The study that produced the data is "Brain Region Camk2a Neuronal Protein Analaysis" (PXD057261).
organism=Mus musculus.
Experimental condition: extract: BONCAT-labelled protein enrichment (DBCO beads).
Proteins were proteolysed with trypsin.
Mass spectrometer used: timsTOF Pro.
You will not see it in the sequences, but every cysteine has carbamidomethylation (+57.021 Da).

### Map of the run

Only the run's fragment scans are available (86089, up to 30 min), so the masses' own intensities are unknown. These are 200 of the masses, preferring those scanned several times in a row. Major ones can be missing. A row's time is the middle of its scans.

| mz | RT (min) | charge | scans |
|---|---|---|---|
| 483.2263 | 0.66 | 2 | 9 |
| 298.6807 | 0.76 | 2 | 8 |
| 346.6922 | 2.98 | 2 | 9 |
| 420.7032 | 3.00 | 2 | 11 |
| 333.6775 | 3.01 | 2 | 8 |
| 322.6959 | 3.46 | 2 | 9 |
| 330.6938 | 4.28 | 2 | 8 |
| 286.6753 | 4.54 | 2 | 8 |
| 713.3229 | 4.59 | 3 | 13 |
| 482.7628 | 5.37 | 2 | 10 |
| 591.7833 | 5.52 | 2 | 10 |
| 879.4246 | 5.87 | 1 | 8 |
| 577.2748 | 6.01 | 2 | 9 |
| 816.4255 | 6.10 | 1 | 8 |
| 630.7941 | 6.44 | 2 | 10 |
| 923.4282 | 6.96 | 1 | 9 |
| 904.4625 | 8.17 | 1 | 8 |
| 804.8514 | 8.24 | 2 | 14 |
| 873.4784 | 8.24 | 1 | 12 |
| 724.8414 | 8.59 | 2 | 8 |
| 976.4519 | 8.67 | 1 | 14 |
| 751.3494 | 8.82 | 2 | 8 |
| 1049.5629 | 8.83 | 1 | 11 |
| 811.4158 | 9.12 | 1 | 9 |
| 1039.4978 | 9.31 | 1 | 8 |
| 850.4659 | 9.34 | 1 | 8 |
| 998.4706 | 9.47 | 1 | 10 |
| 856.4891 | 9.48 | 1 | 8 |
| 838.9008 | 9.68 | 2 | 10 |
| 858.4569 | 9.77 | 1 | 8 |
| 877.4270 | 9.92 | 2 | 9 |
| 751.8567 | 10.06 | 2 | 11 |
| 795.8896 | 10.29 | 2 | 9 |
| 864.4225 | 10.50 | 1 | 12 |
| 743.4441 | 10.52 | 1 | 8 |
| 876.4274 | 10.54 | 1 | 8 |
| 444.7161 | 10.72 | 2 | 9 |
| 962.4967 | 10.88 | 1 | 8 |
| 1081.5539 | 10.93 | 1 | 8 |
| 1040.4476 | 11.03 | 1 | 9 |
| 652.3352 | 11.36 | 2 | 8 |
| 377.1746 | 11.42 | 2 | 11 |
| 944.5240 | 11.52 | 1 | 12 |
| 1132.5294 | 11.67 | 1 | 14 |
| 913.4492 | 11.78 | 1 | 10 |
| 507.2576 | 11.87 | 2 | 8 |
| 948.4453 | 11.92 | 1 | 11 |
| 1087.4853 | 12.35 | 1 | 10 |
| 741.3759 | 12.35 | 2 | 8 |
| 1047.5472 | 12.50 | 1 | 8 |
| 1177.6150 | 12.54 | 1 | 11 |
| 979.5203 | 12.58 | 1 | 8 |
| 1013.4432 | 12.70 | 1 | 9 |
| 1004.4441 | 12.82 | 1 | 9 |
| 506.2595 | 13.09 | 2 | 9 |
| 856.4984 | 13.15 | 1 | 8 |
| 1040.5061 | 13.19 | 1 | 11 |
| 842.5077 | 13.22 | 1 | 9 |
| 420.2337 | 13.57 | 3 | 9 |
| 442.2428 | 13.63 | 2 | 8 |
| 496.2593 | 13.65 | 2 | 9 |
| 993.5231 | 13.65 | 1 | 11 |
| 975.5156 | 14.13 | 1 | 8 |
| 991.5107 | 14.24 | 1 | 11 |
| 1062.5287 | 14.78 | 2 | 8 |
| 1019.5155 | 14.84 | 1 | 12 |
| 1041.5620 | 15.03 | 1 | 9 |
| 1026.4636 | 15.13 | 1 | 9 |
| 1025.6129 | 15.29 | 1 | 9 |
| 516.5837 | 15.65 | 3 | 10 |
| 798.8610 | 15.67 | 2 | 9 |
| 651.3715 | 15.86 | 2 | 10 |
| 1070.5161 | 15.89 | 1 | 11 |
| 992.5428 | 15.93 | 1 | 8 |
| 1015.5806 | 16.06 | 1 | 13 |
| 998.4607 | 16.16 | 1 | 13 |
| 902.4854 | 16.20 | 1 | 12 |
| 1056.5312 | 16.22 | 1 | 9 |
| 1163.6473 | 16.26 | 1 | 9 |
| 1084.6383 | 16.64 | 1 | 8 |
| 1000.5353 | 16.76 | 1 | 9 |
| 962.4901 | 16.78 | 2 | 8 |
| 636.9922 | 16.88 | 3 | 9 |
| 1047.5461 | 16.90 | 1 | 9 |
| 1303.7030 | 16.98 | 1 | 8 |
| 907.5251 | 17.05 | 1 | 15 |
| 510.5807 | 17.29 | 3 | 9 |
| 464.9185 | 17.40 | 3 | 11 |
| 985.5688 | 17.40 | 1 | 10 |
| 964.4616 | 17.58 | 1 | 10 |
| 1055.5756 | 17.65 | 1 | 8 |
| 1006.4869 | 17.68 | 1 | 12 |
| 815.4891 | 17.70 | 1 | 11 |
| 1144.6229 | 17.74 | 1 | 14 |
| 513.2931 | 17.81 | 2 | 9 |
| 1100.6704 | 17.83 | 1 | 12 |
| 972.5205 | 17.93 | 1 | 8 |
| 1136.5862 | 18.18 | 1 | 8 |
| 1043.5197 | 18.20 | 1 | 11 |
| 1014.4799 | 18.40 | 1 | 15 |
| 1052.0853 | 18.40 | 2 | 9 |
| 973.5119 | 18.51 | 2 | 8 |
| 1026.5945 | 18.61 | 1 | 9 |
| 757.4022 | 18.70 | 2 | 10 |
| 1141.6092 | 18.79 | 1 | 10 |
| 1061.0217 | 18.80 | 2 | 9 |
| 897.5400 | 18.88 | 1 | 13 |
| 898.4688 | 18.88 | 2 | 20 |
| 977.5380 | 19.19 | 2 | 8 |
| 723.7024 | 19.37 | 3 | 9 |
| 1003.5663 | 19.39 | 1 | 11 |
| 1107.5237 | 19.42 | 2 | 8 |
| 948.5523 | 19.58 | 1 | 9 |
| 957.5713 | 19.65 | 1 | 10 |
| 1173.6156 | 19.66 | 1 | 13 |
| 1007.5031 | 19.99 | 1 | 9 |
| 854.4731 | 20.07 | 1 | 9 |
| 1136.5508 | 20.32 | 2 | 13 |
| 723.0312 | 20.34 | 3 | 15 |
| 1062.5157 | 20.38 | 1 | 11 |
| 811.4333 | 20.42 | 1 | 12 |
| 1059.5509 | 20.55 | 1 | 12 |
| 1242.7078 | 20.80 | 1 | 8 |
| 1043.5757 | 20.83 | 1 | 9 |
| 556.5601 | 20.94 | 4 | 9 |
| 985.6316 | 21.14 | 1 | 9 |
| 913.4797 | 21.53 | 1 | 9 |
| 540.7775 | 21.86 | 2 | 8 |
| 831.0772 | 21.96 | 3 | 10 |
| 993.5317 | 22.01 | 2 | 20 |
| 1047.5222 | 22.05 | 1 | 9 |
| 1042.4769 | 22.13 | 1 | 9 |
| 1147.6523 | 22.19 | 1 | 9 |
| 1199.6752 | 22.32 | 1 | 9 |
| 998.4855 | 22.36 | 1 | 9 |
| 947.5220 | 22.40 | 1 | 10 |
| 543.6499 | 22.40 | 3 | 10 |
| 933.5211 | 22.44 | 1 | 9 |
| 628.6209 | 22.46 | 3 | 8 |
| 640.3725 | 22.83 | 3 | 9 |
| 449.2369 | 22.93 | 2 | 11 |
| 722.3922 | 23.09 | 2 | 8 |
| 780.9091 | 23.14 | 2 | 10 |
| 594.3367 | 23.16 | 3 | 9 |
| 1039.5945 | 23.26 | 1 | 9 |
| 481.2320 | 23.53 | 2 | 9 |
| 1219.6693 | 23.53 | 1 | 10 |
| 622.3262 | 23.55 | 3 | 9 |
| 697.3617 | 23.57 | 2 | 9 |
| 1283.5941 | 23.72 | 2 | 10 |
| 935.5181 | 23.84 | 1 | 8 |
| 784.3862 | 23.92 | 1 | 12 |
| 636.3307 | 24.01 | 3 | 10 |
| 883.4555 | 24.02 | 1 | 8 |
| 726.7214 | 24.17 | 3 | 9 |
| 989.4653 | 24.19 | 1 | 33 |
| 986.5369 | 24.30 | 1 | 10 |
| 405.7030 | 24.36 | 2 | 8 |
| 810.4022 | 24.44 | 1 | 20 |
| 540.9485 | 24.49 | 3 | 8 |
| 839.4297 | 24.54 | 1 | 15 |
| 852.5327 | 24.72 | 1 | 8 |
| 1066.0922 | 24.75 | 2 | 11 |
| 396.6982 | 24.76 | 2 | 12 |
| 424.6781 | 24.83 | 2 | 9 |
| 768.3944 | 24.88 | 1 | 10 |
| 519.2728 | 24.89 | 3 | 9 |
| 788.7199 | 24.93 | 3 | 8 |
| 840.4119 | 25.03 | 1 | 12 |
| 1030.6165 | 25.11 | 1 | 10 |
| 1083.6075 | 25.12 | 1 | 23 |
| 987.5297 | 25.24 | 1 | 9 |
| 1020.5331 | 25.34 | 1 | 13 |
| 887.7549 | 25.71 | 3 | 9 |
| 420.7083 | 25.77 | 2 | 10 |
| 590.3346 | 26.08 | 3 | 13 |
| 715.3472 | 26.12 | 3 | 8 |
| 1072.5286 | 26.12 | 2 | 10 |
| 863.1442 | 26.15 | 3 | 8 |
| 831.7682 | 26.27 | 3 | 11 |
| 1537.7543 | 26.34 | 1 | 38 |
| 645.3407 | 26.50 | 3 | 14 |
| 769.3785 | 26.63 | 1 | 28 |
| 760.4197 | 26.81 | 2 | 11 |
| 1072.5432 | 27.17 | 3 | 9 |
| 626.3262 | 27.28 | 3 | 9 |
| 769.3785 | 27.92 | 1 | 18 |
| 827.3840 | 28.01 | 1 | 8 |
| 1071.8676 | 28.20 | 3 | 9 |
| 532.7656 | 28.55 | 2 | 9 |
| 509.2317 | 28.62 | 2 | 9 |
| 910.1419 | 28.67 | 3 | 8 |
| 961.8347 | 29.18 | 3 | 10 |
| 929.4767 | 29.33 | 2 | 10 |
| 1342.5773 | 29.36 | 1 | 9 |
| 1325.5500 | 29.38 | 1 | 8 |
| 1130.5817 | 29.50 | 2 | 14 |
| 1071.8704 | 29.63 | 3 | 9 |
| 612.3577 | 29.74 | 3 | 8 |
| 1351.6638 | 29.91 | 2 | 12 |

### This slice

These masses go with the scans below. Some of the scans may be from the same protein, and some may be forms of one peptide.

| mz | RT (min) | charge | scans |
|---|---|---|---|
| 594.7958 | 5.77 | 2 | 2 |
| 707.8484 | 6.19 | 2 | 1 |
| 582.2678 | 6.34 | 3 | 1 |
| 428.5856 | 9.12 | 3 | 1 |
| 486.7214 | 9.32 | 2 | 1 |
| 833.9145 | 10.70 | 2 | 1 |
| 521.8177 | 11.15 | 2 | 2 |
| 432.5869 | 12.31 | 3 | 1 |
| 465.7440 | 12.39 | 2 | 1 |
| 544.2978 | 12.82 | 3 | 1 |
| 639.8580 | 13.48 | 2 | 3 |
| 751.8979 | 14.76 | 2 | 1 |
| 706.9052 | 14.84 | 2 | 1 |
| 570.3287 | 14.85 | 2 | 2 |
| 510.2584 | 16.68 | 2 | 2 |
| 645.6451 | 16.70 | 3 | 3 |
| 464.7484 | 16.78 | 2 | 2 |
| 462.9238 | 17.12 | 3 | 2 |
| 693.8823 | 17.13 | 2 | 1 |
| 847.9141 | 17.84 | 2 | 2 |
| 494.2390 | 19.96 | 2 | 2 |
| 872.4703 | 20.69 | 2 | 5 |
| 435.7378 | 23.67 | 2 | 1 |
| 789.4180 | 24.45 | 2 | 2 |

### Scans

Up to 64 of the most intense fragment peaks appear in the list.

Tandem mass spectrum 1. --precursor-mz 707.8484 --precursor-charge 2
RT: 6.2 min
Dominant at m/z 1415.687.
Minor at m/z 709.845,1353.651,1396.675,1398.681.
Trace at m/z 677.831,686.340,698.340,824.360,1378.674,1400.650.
Call: RHDAETNITTEK
Est. probability: 0.60
Lower-ranked matches: -
Assignments:
| m/z | ion |
|---|---|
| 824.360 | b7 |

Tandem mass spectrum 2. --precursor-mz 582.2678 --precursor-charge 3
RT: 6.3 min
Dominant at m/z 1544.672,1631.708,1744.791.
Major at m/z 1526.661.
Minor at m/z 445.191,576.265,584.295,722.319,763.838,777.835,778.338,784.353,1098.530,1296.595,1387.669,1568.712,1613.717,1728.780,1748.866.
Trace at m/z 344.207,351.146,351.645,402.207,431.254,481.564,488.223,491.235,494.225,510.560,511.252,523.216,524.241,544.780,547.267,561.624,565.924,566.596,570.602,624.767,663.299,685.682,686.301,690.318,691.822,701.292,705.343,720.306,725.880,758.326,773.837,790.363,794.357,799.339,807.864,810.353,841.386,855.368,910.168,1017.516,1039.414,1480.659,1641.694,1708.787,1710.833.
Call: LSTM(+15.99)TRPSPGPCHCK
Est. probability: 0.99
Lower-ranked matches: -
Assignments:
| m/z | ion |
|---|---|
| 351.146 | y5^2+ |
| 402.207 | b7^2+ |
| 576.265 | parent-H2O^3+ |
| 690.318 | y12-CH4SO^2+ |
| 701.292 | y5 |
| 722.319 | y12^2+ |
| 763.838 | y13-H2O^2+ |
| 855.368 | y7 |
| 1296.595 | y11 |
| 1526.661 | y13-H2O |
| 1544.672 | y13 |
| 1613.717 | y14-H2O |
| 1631.708 | y14 |
| 1744.791 | parent |

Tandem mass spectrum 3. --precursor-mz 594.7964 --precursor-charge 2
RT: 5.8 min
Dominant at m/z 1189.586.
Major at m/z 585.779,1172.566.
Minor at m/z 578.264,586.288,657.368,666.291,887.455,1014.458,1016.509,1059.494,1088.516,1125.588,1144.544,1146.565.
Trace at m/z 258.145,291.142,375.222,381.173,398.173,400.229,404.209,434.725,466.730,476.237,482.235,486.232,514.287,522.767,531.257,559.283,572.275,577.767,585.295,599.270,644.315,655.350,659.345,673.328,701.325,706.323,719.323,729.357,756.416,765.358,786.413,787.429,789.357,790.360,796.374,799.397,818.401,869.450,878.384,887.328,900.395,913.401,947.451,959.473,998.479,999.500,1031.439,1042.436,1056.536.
Call: ATETEKEPQR
Est. probability: 0.90
Lower-ranked matches: -
Assignments:
| m/z | ion |
|---|---|
| 400.229 | y3 |
| 559.283 | y9^2+ |
| 586.288 | parent-NH3^2+ |
| 657.368 | y5 |
| 786.413 | y6 |
| 789.357 | b7 |
| 869.450 | y7-H2O |
| 887.455 | y7 |
| 998.479 | y8-H2O |
| 1014.458 | b9 |
| 1016.509 | y8 |

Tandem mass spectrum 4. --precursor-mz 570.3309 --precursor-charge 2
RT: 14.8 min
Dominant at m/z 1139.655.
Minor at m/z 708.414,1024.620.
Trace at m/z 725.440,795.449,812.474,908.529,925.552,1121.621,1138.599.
Call: DVLSPLRPSR
Est. probability: 0.90
Lower-ranked matches: -
Assignments:
| m/z | ion |
|---|---|
| 708.414 | y6-NH3 |
| 725.440 | y6 |
| 795.449 | y7-NH3 |
| 812.474 | y7 |
| 908.529 | y8-NH3 |
| 925.552 | y8 |
| 1024.620 | y9 |
| 1139.655 | parent |

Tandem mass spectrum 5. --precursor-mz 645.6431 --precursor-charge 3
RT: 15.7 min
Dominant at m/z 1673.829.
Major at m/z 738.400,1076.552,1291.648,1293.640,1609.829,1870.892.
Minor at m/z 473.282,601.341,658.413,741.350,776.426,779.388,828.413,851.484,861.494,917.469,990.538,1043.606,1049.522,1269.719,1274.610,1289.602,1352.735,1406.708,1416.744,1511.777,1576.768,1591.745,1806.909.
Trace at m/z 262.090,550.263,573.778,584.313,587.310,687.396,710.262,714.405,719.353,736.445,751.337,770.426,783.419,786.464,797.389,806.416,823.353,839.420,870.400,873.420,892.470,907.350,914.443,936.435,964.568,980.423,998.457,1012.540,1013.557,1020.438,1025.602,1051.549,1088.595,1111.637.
Call: GGM(+15.99)PCM(+15.99)GTFLLHQGIQR
Est. probability: 0.99
Lower-ranked matches: -
Assignments:
| m/z | ion |
|---|---|
| 473.282 | y4 |
| 584.313 | y5-NH3 |
| 601.341 | y5 |
| 710.262 | PCM(+15.99)GTF internal |
| 738.400 | y6 |
| 828.413 | y14-H2O^2+ |
| 851.484 | y7 |
| 964.568 | y8 |
| 1111.637 | y9 |
| 1352.735 | y12-CH4SO |
| 1416.744 | y12 |
| 1576.768 | y13 |
| 1609.829 | y14-CH4SO |
| 1673.829 | y14 |

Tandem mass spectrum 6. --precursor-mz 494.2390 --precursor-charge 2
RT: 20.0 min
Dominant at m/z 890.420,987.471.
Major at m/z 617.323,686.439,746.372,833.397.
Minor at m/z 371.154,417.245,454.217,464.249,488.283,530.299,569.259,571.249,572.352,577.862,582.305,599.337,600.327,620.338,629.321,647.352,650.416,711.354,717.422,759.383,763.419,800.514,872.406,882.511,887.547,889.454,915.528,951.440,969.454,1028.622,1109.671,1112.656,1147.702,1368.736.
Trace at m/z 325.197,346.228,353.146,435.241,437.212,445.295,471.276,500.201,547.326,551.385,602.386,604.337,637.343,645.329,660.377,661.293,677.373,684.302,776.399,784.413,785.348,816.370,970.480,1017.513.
Call: PGSEEAIER
Est. probability: 0.99
Lower-ranked matches: -
Assignments:
| m/z | ion |
|---|---|
| 353.146 | b4-H2O |
| 371.154 | b4 |
| 417.245 | y3 |
| 488.283 | y4 |
| 500.201 | b5 |
| 617.323 | y5 |
| 746.372 | y6 |
| 816.370 | y7-NH3 |
| 833.397 | y7 |
| 872.406 | y8-H2O |
| 890.420 | y8 |
| 987.471 | parent |

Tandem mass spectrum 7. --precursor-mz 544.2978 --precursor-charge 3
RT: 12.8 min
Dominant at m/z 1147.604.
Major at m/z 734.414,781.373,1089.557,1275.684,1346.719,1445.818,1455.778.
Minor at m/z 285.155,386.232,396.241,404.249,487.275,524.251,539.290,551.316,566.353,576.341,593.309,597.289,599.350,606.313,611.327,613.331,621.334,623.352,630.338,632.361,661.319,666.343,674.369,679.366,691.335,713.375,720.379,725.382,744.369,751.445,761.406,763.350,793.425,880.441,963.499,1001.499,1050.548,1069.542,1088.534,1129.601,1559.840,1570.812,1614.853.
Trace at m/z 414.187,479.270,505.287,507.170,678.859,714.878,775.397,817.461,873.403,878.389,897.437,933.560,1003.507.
Call: ANVAKPGLVDDFEKK
Est. probability: 0.99
Lower-ranked matches: -
Assignments:
| m/z | ion |
|---|---|
| 285.155 | b3 |
| 404.249 | y3 |
| 507.170 | DDFE internal |
| 551.316 | y4 |
| 597.289 | PGLVDD internal |
| 621.334 | b7-NH3 |
| 666.343 | y5 |
| 714.878 | y13-NH3^2+ |
| 734.414 | b8-NH3 |
| 751.445 | b8 |
| 763.350 | y6-H2O |
| 781.373 | y6 |
| 880.441 | y7 |
| 1050.548 | y9 |
| 1129.601 | y10-H2O |
| 1147.604 | y10 |
| 1275.684 | y11 |
| 1346.719 | y12 |
| 1445.818 | y13 |
| 1559.840 | y14 |

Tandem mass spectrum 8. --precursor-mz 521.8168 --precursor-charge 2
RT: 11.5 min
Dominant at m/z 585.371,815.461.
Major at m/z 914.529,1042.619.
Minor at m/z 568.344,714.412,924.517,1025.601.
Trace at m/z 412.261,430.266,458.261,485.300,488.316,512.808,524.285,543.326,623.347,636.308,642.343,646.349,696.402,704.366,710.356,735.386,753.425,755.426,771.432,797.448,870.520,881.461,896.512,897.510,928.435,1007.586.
Call: KVTEPSILR
Est. probability: 0.99
Lower-ranked matches: -
Assignments:
| m/z | ion |
|---|---|
| 430.266 | a4 |
| 458.261 | b4 |
| 488.316 | y4 |
| 512.808 | parent-H2O^2+ |
| 568.344 | y5-NH3 |
| 585.371 | y5 |
| 642.343 | b6 |
| 696.402 | y6-H2O |
| 714.412 | y6 |
| 755.426 | b7 |
| 797.448 | y7-H2O |
| 815.461 | y7 |
| 896.512 | y8-H2O |
| 897.510 | y8-NH3 |
| 914.529 | y8 |
| 1042.619 | parent |

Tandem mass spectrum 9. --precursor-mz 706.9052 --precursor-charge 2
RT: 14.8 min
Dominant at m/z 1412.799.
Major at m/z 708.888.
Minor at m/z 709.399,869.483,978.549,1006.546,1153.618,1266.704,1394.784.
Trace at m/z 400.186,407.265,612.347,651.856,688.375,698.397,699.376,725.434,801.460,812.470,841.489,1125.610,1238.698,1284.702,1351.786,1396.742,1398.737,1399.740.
Call: RQDIVLSGHFIK
Est. probability: 0.99
Lower-ranked matches: -
Assignments:
| m/z | ion |
|---|---|
| 400.186 | b3 |
| 407.265 | y3 |
| 612.347 | b5 |
| 688.375 | y6 |
| 698.397 | parent-NH3^2+ |
| 725.434 | b6 |
| 801.460 | y7 |
| 812.470 | b7 |
| 841.489 | a8 |
| 869.483 | b8 |
| 978.549 | a9 |
| 1006.546 | b9 |
| 1125.610 | a10 |
| 1153.618 | b10 |
| 1238.698 | y11-H2O |
| 1266.704 | b11 |
| 1412.799 | parent |

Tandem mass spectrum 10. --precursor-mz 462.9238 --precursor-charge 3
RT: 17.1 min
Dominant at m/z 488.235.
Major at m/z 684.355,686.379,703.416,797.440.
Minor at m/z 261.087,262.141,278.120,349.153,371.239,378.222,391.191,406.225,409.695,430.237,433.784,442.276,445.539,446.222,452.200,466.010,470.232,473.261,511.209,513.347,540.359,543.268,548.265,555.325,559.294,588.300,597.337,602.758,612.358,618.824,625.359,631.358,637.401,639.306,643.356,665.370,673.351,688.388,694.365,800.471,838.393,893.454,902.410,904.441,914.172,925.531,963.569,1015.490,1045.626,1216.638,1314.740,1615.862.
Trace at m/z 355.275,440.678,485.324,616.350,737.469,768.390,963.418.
Call: YNALKIPVPEDK
Est. probability: 0.99
Lower-ranked matches: -
Assignments:
| m/z | ion |
|---|---|
| 261.087 | b2-NH3 |
| 262.141 | y2 |
| 349.153 | b3 |
| 470.232 | y4-H2O |
| 488.235 | y4 |
| 555.325 | y10^2+ |
| 612.358 | y11^2+ |
| 684.355 | y6 |
| 686.379 | b6-NH3 |
| 703.416 | b6 |
| 797.440 | y7 |
| 800.471 | b7 |
| 925.531 | y8 |

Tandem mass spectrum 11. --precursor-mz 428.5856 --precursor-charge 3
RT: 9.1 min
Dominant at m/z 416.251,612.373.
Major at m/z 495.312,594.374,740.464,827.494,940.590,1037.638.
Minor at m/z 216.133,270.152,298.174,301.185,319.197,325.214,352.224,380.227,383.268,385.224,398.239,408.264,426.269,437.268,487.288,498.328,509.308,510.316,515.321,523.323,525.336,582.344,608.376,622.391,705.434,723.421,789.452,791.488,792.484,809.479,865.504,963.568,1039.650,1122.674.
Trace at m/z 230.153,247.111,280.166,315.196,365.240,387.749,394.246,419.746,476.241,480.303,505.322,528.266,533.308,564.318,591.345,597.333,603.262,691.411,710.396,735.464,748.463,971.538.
Call: VM(+15.99)PLSKPVPATK
Est. probability: 0.99
Lower-ranked matches: -
Assignments:
| m/z | ion |
|---|---|
| 216.133 | SK internal |
| 230.153 | y2-H2O |
| 247.111 | b2 |
| 280.166 | b3-CH4SO |
| 298.174 | y6-NH3^2+ |
| 301.185 | y3-H2O |
| 319.197 | y3 |
| 385.224 | b7^2+ |
| 398.239 | y4-H2O |
| 416.251 | y4 |
| 426.269 | PLSK internal |
| 510.316 | y10-H2O^2+ |
| 515.321 | y5 |
| 523.323 | PLSKP internal |
| 608.376 | b6-CH4SO |
| 612.373 | y6 |
| 622.391 | PLSKPV internal |
| 705.434 | b7-CH4SO |
| 740.464 | y7 |
| 809.479 | y8-H2O |
| 827.494 | y8 |
| 940.590 | y9 |
| 1037.638 | y10 |

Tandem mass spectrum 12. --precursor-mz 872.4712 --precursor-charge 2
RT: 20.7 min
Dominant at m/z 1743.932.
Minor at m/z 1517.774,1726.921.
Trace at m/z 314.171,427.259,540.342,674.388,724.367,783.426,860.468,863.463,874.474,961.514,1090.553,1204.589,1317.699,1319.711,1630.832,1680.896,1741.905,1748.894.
Call: IIAELNETWEEKLR
Est. probability: 0.99
Lower-ranked matches: -
Assignments:
| m/z | ion |
|---|---|
| 314.171 | IAE internal |
| 427.259 | b4 |
| 540.342 | b5 |
| 674.388 | y5 |
| 783.426 | b7 |
| 860.468 | y6 |
| 863.463 | parent-H2O^2+ |
| 961.514 | y7 |
| 1090.553 | y8 |
| 1204.589 | y9 |
| 1317.699 | y10 |
| 1517.774 | y12 |
| 1630.832 | y13 |
| 1743.932 | parent |

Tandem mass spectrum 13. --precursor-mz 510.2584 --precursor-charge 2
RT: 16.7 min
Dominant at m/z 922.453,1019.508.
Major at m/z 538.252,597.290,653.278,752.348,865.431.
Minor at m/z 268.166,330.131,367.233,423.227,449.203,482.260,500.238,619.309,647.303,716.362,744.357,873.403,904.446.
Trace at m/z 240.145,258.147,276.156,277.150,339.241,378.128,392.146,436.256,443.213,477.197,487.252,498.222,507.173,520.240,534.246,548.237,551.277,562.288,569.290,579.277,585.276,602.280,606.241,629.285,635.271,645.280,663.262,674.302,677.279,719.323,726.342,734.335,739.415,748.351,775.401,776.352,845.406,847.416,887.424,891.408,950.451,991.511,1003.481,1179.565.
Call: PGLVDDFEK
Est. probability: 0.99
Lower-ranked matches: -
Assignments:
| m/z | ion |
|---|---|
| 258.147 | y2-H2O |
| 268.166 | b3 |
| 276.156 | y2 |
| 330.131 | VDD internal |
| 339.241 | a4 |
| 367.233 | b4 |
| 378.128 | DDF internal |
| 392.146 | DFE internal |
| 423.227 | y3 |
| 443.213 | LVDD internal |
| 477.197 | VDDF internal |
| 482.260 | b5 |
| 507.173 | DDFE internal |
| 520.240 | y4-H2O |
| 538.252 | y4 |
| 569.290 | a6 |
| 579.277 | b6-H2O |
| 597.290 | b6 |
| 635.271 | y5-H2O |
| 653.278 | y5 |
| 716.362 | a7 |
| 726.342 | b7-H2O |
| 734.335 | y6-H2O |
| 744.357 | b7 |
| 752.348 | y6 |
| 845.406 | a8 |
| 847.416 | y7-H2O |
| 865.431 | y7 |
| 873.403 | b8 |
| 904.446 | y8-H2O |
| 922.453 | y8 |
| 1019.508 | parent |

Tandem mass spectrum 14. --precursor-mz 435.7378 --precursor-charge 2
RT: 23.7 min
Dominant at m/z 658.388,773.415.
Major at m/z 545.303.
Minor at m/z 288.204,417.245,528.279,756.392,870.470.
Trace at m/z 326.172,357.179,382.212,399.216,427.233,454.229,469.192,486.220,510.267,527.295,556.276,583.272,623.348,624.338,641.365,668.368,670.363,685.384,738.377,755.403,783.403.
Call: PDIQEIR
Est. probability: 0.99
Lower-ranked matches: -
Assignments:
| m/z | ion |
|---|---|
| 288.204 | y2 |
| 326.172 | b3 |
| 357.179 | DIQ internal |
| 417.245 | y3 |
| 454.229 | b4 |
| 486.220 | DIQE internal |
| 527.295 | y4-H2O |
| 528.279 | y4-NH3 |
| 545.303 | y4 |
| 583.272 | b5 |
| 641.365 | y5-NH3 |
| 658.388 | y5 |
| 755.403 | y6-H2O |
| 756.392 | y6-NH3 |
| 773.415 | y6 |
| 870.470 | parent |

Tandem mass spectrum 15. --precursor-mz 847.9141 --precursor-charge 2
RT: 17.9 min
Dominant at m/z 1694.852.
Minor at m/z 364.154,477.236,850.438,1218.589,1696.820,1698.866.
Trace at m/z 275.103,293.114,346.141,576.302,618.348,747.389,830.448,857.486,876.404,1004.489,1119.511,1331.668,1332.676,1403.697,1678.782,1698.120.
Call: (+27.99)-YTALVDQEEKEDVK
Est. probability: 0.85
Lower-ranked matches: -
Assignments:
| m/z | ion |
|---|---|
| 275.103 | b2-H2O |
| 293.114 | b2 |
| 346.141 | b3-H2O |
| 364.154 | b3 |
| 477.236 | b4 |
| 576.302 | b5 |
| 618.348 | y5 |
| 747.389 | y6 |
| 1004.489 | y8 |
| 1119.511 | y9 |
| 1218.589 | y10 |
| 1331.668 | y11 |

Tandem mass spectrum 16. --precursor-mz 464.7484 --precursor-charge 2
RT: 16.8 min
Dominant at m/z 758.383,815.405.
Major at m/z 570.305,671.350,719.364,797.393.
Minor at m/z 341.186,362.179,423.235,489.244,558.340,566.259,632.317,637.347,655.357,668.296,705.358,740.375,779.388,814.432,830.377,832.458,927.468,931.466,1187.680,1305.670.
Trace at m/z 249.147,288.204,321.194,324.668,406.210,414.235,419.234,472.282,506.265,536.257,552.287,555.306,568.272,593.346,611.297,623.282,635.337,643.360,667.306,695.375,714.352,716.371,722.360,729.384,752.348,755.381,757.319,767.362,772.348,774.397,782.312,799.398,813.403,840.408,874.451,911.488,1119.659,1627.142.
Call: LGSTFTFR
Est. probability: 0.99
Lower-ranked matches: -
Assignments:
| m/z | ion |
|---|---|
| 341.186 | b4-H2O |
| 406.210 | y3-NH3 |
| 423.235 | y3 |
| 506.265 | b5 |
| 570.305 | y4 |
| 671.350 | y5 |
| 740.375 | y6-H2O |
| 758.383 | y6 |
| 797.393 | y7-H2O |
| 815.405 | y7 |

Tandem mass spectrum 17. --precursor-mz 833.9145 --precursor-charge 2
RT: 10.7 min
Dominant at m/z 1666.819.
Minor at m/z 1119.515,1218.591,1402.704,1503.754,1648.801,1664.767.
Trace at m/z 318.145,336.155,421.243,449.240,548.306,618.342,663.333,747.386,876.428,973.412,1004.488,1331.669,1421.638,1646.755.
Compared with scan 15, the neutral mass is about 28.00 Da lighter. Shared peaks include scan 15's y5, y6, y8, y9, y10 and y11. Moved by the same mass: scan 15's b3 to 336.155, b4 to 449.240, b5 to 548.306.
Call: YTALVDQEEKEDVK
Est. probability: 0.99
Lower-ranked matches: -
Assignments:
| m/z | ion |
|---|---|
| 318.145 | b3-H2O |
| 336.155 | b3 |
| 421.243 | a4 |
| 449.240 | b4 |
| 548.306 | b5 |
| 618.342 | y5 |
| 663.333 | b6 |
| 747.386 | y6 |
| 876.428 | y7 |
| 1004.488 | y8 |
| 1119.515 | y9 |
| 1218.591 | y10 |
| 1331.669 | y11 |
| 1402.704 | y12 |
| 1421.638 | b12 |
| 1503.754 | y13 |
| 1666.819 | parent |

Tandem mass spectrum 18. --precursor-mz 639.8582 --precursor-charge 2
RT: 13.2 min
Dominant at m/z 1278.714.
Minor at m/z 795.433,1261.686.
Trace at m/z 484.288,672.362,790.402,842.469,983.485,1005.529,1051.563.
Call: RVLDTSVAYVR
Est. probability: 0.90
Lower-ranked matches: -
Assignments:
| m/z | ion |
|---|---|
| 484.288 | b4 |
| 672.362 | b6 |
| 795.433 | y7 |
| 842.469 | b8 |
| 1005.529 | b9 |
| 1278.714 | parent |

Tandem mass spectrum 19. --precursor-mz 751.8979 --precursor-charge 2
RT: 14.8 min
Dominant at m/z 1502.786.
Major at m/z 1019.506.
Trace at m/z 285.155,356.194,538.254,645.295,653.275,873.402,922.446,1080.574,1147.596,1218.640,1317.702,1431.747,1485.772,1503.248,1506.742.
Compared with scan 7, the neutral mass is about 128.09 Da lighter. The peaks in common include scan 7's b3. Shifted by that mass: scan 7's y5 to 538.254 (y4 here), y6 to 653.275 (y5 here), y9 to 922.446 (y8 here), y10 to 1019.506 (y9 here), y11 to 1147.596 (y10 here).
Call: ANVAKPGLVDDFEK
Est. probability: 0.99
Lower-ranked matches: -
Assignments:
| m/z | ion |
|---|---|
| 285.155 | b3 |
| 356.194 | b4 |
| 538.254 | y4 |
| 653.275 | y5 |
| 922.446 | y8 |
| 1019.506 | y9 |
| 1080.574 | b11 |
| 1147.596 | y10 |
| 1218.640 | y11 |
| 1317.702 | y12 |
| 1431.747 | y13 |
| 1502.786 | parent |

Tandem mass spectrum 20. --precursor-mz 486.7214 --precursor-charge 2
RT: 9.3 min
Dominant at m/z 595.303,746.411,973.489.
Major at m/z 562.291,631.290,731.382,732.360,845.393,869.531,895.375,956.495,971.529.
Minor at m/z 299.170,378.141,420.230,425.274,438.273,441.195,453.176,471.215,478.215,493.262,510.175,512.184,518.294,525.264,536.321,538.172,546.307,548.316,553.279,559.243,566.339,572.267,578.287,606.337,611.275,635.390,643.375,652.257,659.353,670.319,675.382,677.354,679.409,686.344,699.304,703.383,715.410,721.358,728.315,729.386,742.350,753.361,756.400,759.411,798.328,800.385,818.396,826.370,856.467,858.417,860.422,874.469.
Call: EE(-18.01)HCIFR
Est. probability: 0.55
Lower-ranked matches: E(-18.01)EHCIFR (0.35)
Assignments (best match):
| m/z | ion |
|---|---|
| 378.141 | b3 |
| 510.175 | a4 |
| 538.172 | b4 |
| 595.303 | y4 |
| 732.360 | y5 |
| 798.328 | b6 |
| 826.370 | y6-NH3 |

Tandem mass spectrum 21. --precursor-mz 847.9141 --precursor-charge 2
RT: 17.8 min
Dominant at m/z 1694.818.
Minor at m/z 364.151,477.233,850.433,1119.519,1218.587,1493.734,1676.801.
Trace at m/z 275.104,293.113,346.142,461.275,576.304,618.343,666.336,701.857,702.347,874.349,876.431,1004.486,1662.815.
The same precursor as scan 15 and at about the same time. Recurring here: that scan's b2, b3, b4, b5, y5, y8, y9 and y10.
Call: (+27.99)-YTALVDQEEKEDVK
Est. probability: 0.85
Lower-ranked matches: -
Assignments:
| m/z | ion |
|---|---|
| 275.104 | b2-H2O |
| 293.113 | b2 |
| 346.142 | b3-H2O |
| 364.151 | b3 |
| 477.233 | b4 |
| 576.304 | b5 |
| 618.343 | y5 |
| 666.336 | y11^2+ |
| 701.857 | y12^2+ |
| 876.431 | y7 |
| 1004.486 | y8 |
| 1119.519 | y9 |
| 1218.587 | y10 |
| 1694.818 | parent |

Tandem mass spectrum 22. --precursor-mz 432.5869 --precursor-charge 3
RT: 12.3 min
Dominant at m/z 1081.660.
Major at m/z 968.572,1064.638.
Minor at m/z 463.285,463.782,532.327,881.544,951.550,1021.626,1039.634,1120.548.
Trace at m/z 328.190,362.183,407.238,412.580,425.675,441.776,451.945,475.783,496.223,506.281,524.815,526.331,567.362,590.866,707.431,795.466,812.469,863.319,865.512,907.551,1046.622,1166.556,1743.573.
Compared with scan 4, this peptide measures about 156.09 Da heavier. Moved by the same mass: that scan's y6 to 881.544 (y7 here), y7 to 968.572 (y8 here), y8 to 1081.660 (y9 here).
Call: DVLSPLRPSRR
Est. probability: 0.90
Lower-ranked matches: -
Assignments:
| m/z | ion |
|---|---|
| 328.190 | b3 |
| 475.783 | y8-H2O^2+ |
| 532.327 | y9-H2O^2+ |
| 590.866 | y10^2+ |
| 707.431 | PLRPSR internal |
| 881.544 | y7 |
| 951.550 | y8-NH3 |
| 968.572 | y8 |
| 1064.638 | y9-NH3 |
| 1081.660 | y9 |

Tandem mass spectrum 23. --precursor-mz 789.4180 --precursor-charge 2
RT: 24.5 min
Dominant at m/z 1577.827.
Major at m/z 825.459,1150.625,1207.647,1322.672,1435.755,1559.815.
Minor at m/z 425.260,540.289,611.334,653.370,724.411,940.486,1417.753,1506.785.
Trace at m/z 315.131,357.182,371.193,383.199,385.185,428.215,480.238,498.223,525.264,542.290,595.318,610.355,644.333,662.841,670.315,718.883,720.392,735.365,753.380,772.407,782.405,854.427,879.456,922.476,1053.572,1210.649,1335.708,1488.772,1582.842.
Call: AALDGPLDTALDHLR
Est. probability: 0.99
Lower-ranked matches: -
Assignments:
| m/z | ion |
|---|---|
| 371.193 | b4 |
| 425.260 | y3 |
| 428.215 | b5 |
| 525.264 | b6 |
| 540.289 | y4 |
| 595.318 | y11-H2O^2+ |
| 653.370 | y5 |
| 724.411 | y6 |
| 735.365 | b8-H2O |
| 753.380 | b8 |
| 825.459 | y7 |
| 854.427 | b9 |
| 922.476 | y8-H2O |
| 940.486 | y8 |
| 1053.572 | y9 |
| 1150.625 | y10 |
| 1207.647 | y11 |
| 1322.672 | y12 |
| 1417.753 | y13-H2O |
| 1435.755 | y13 |
| 1488.772 | y14-H2O |
| 1506.785 | y14 |
| 1577.827 | parent |

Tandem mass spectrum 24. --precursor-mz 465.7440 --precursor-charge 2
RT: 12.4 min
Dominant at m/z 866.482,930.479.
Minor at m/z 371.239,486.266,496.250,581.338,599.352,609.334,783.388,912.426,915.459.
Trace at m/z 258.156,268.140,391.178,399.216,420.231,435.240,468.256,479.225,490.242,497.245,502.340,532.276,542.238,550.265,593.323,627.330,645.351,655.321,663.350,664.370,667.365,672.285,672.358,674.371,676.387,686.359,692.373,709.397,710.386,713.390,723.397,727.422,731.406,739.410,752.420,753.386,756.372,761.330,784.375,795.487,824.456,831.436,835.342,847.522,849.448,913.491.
Call: (-17.03)-QRLDLM(+15.99)R
Est. probability: 0.90
Lower-ranked matches: -
Assignments:
| m/z | ion |
|---|---|
| 258.156 | y2-CH4SO |
| 268.140 | b2 |
| 371.239 | y3-CH4SO |
| 435.240 | y3 |
| 468.256 | a4 |
| 479.225 | b4-NH3 |
| 486.266 | y4-CH4SO |
| 496.250 | b4 |
| 550.265 | y4 |
| 581.338 | a5 |
| 599.352 | y5-CH4SO |
| 609.334 | b5 |
| 663.350 | y5 |
| 692.373 | b6-CH4SO |
| 756.372 | b6 |
| 930.479 | parent |

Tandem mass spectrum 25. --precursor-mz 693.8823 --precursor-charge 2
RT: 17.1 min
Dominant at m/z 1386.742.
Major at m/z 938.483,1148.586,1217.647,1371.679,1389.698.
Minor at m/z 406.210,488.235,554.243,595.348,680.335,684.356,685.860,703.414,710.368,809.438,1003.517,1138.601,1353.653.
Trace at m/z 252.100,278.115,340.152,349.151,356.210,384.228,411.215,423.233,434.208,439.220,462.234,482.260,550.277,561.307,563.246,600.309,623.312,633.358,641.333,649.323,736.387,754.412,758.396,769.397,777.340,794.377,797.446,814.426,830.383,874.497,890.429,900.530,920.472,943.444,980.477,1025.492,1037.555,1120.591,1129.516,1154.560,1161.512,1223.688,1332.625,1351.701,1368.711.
Same neutral mass as scan 10, in a different charge state and at about the same time. The peaks in common include that scan's b3, b6, y4, y6 and y7.
Call: YNALKIPVPEDK
Est. probability: 0.90
Lower-ranked matches: -
Assignments:
| m/z | ion |
|---|---|
| 278.115 | b2 |
| 349.151 | b3 |
| 462.234 | b4 |
| 488.235 | y4 |
| 684.356 | y6 |
| 703.414 | b6 |
| 797.446 | y7 |

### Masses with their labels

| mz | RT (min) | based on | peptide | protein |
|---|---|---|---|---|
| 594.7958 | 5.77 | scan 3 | ATETEKEPQR | Kif1a |
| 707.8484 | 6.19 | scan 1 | RHDAETNITTEK (uncertain) | Kif1a, if the peptide is right |
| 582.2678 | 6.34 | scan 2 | LSTM(+15.99)TRPSPGPCHCK | Kif1a |
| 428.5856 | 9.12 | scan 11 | VM(+15.99)PLSKPVPATK | Kif1a |
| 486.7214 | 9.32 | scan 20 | EE(-18.01)HCIFR (site uncertain) | Kif1a (or a close relative) |
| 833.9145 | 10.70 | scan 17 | YTALVDQEEKEDVK | Atp5pd |
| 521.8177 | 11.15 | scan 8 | KVTEPSILR | Kif1a |
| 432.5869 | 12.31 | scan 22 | DVLSPLRPSRR | Kif1a |
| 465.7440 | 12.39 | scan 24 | (-17.03)-QRLDLM(+15.99)R | Kif1a (or a close relative) |
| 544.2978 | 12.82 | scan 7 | ANVAKPGLVDDFEKK | Atp5pd |
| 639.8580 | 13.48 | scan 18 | RVLDTSVAYVR | Kif1a |
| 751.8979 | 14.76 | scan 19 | ANVAKPGLVDDFEK | Atp5pd |
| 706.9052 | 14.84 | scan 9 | RQDIVLSGHFIK | Kif1a |
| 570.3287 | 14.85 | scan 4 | DVLSPLRPSR | Kif1a |
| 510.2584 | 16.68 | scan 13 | PGLVDDFEK | Atp5pd |
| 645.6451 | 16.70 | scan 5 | GGM(+15.99)PCM(+15.99)GTFLLHQGIQR | a variant or close relative of Kif1a |
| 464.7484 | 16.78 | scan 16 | LGSTFTFR | Kif1a |
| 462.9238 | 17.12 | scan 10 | YNALKIPVPEDK | Atp5pd |
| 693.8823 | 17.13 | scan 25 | YNALKIPVPEDK | Atp5pd |
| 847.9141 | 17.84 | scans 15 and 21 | (+27.99)-YTALVDQEEKEDVK | Atp5pd |
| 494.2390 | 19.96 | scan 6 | PGSEEAIER | Kif1a |
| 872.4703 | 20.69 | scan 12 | IIAELNETWEEKLR | Kif1a (or a close relative) |
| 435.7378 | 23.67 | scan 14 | PDIQEIR | Kif1a |
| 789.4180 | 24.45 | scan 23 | AALDGPLDTALDHLR | Kif1a |

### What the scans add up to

- Scans 2, 3, 4, 5, 6, 8, 9, 11, 12, 14, 16, 18, 20, 22, 23 and 24: 16 peptides of Kinesin-like protein KIF1A (Kif1a, P33173) or of its close relatives. Scan 1 may belong here too.
- Scans 7, 10, 13, 15, 17, 19, 21 and 25: 5 peptides of ATP synthase peripheral stalk subunit d, mitochondrial (Atp5pd, Q9DCX2). These scans cover residues 59-99 of its 161 residues.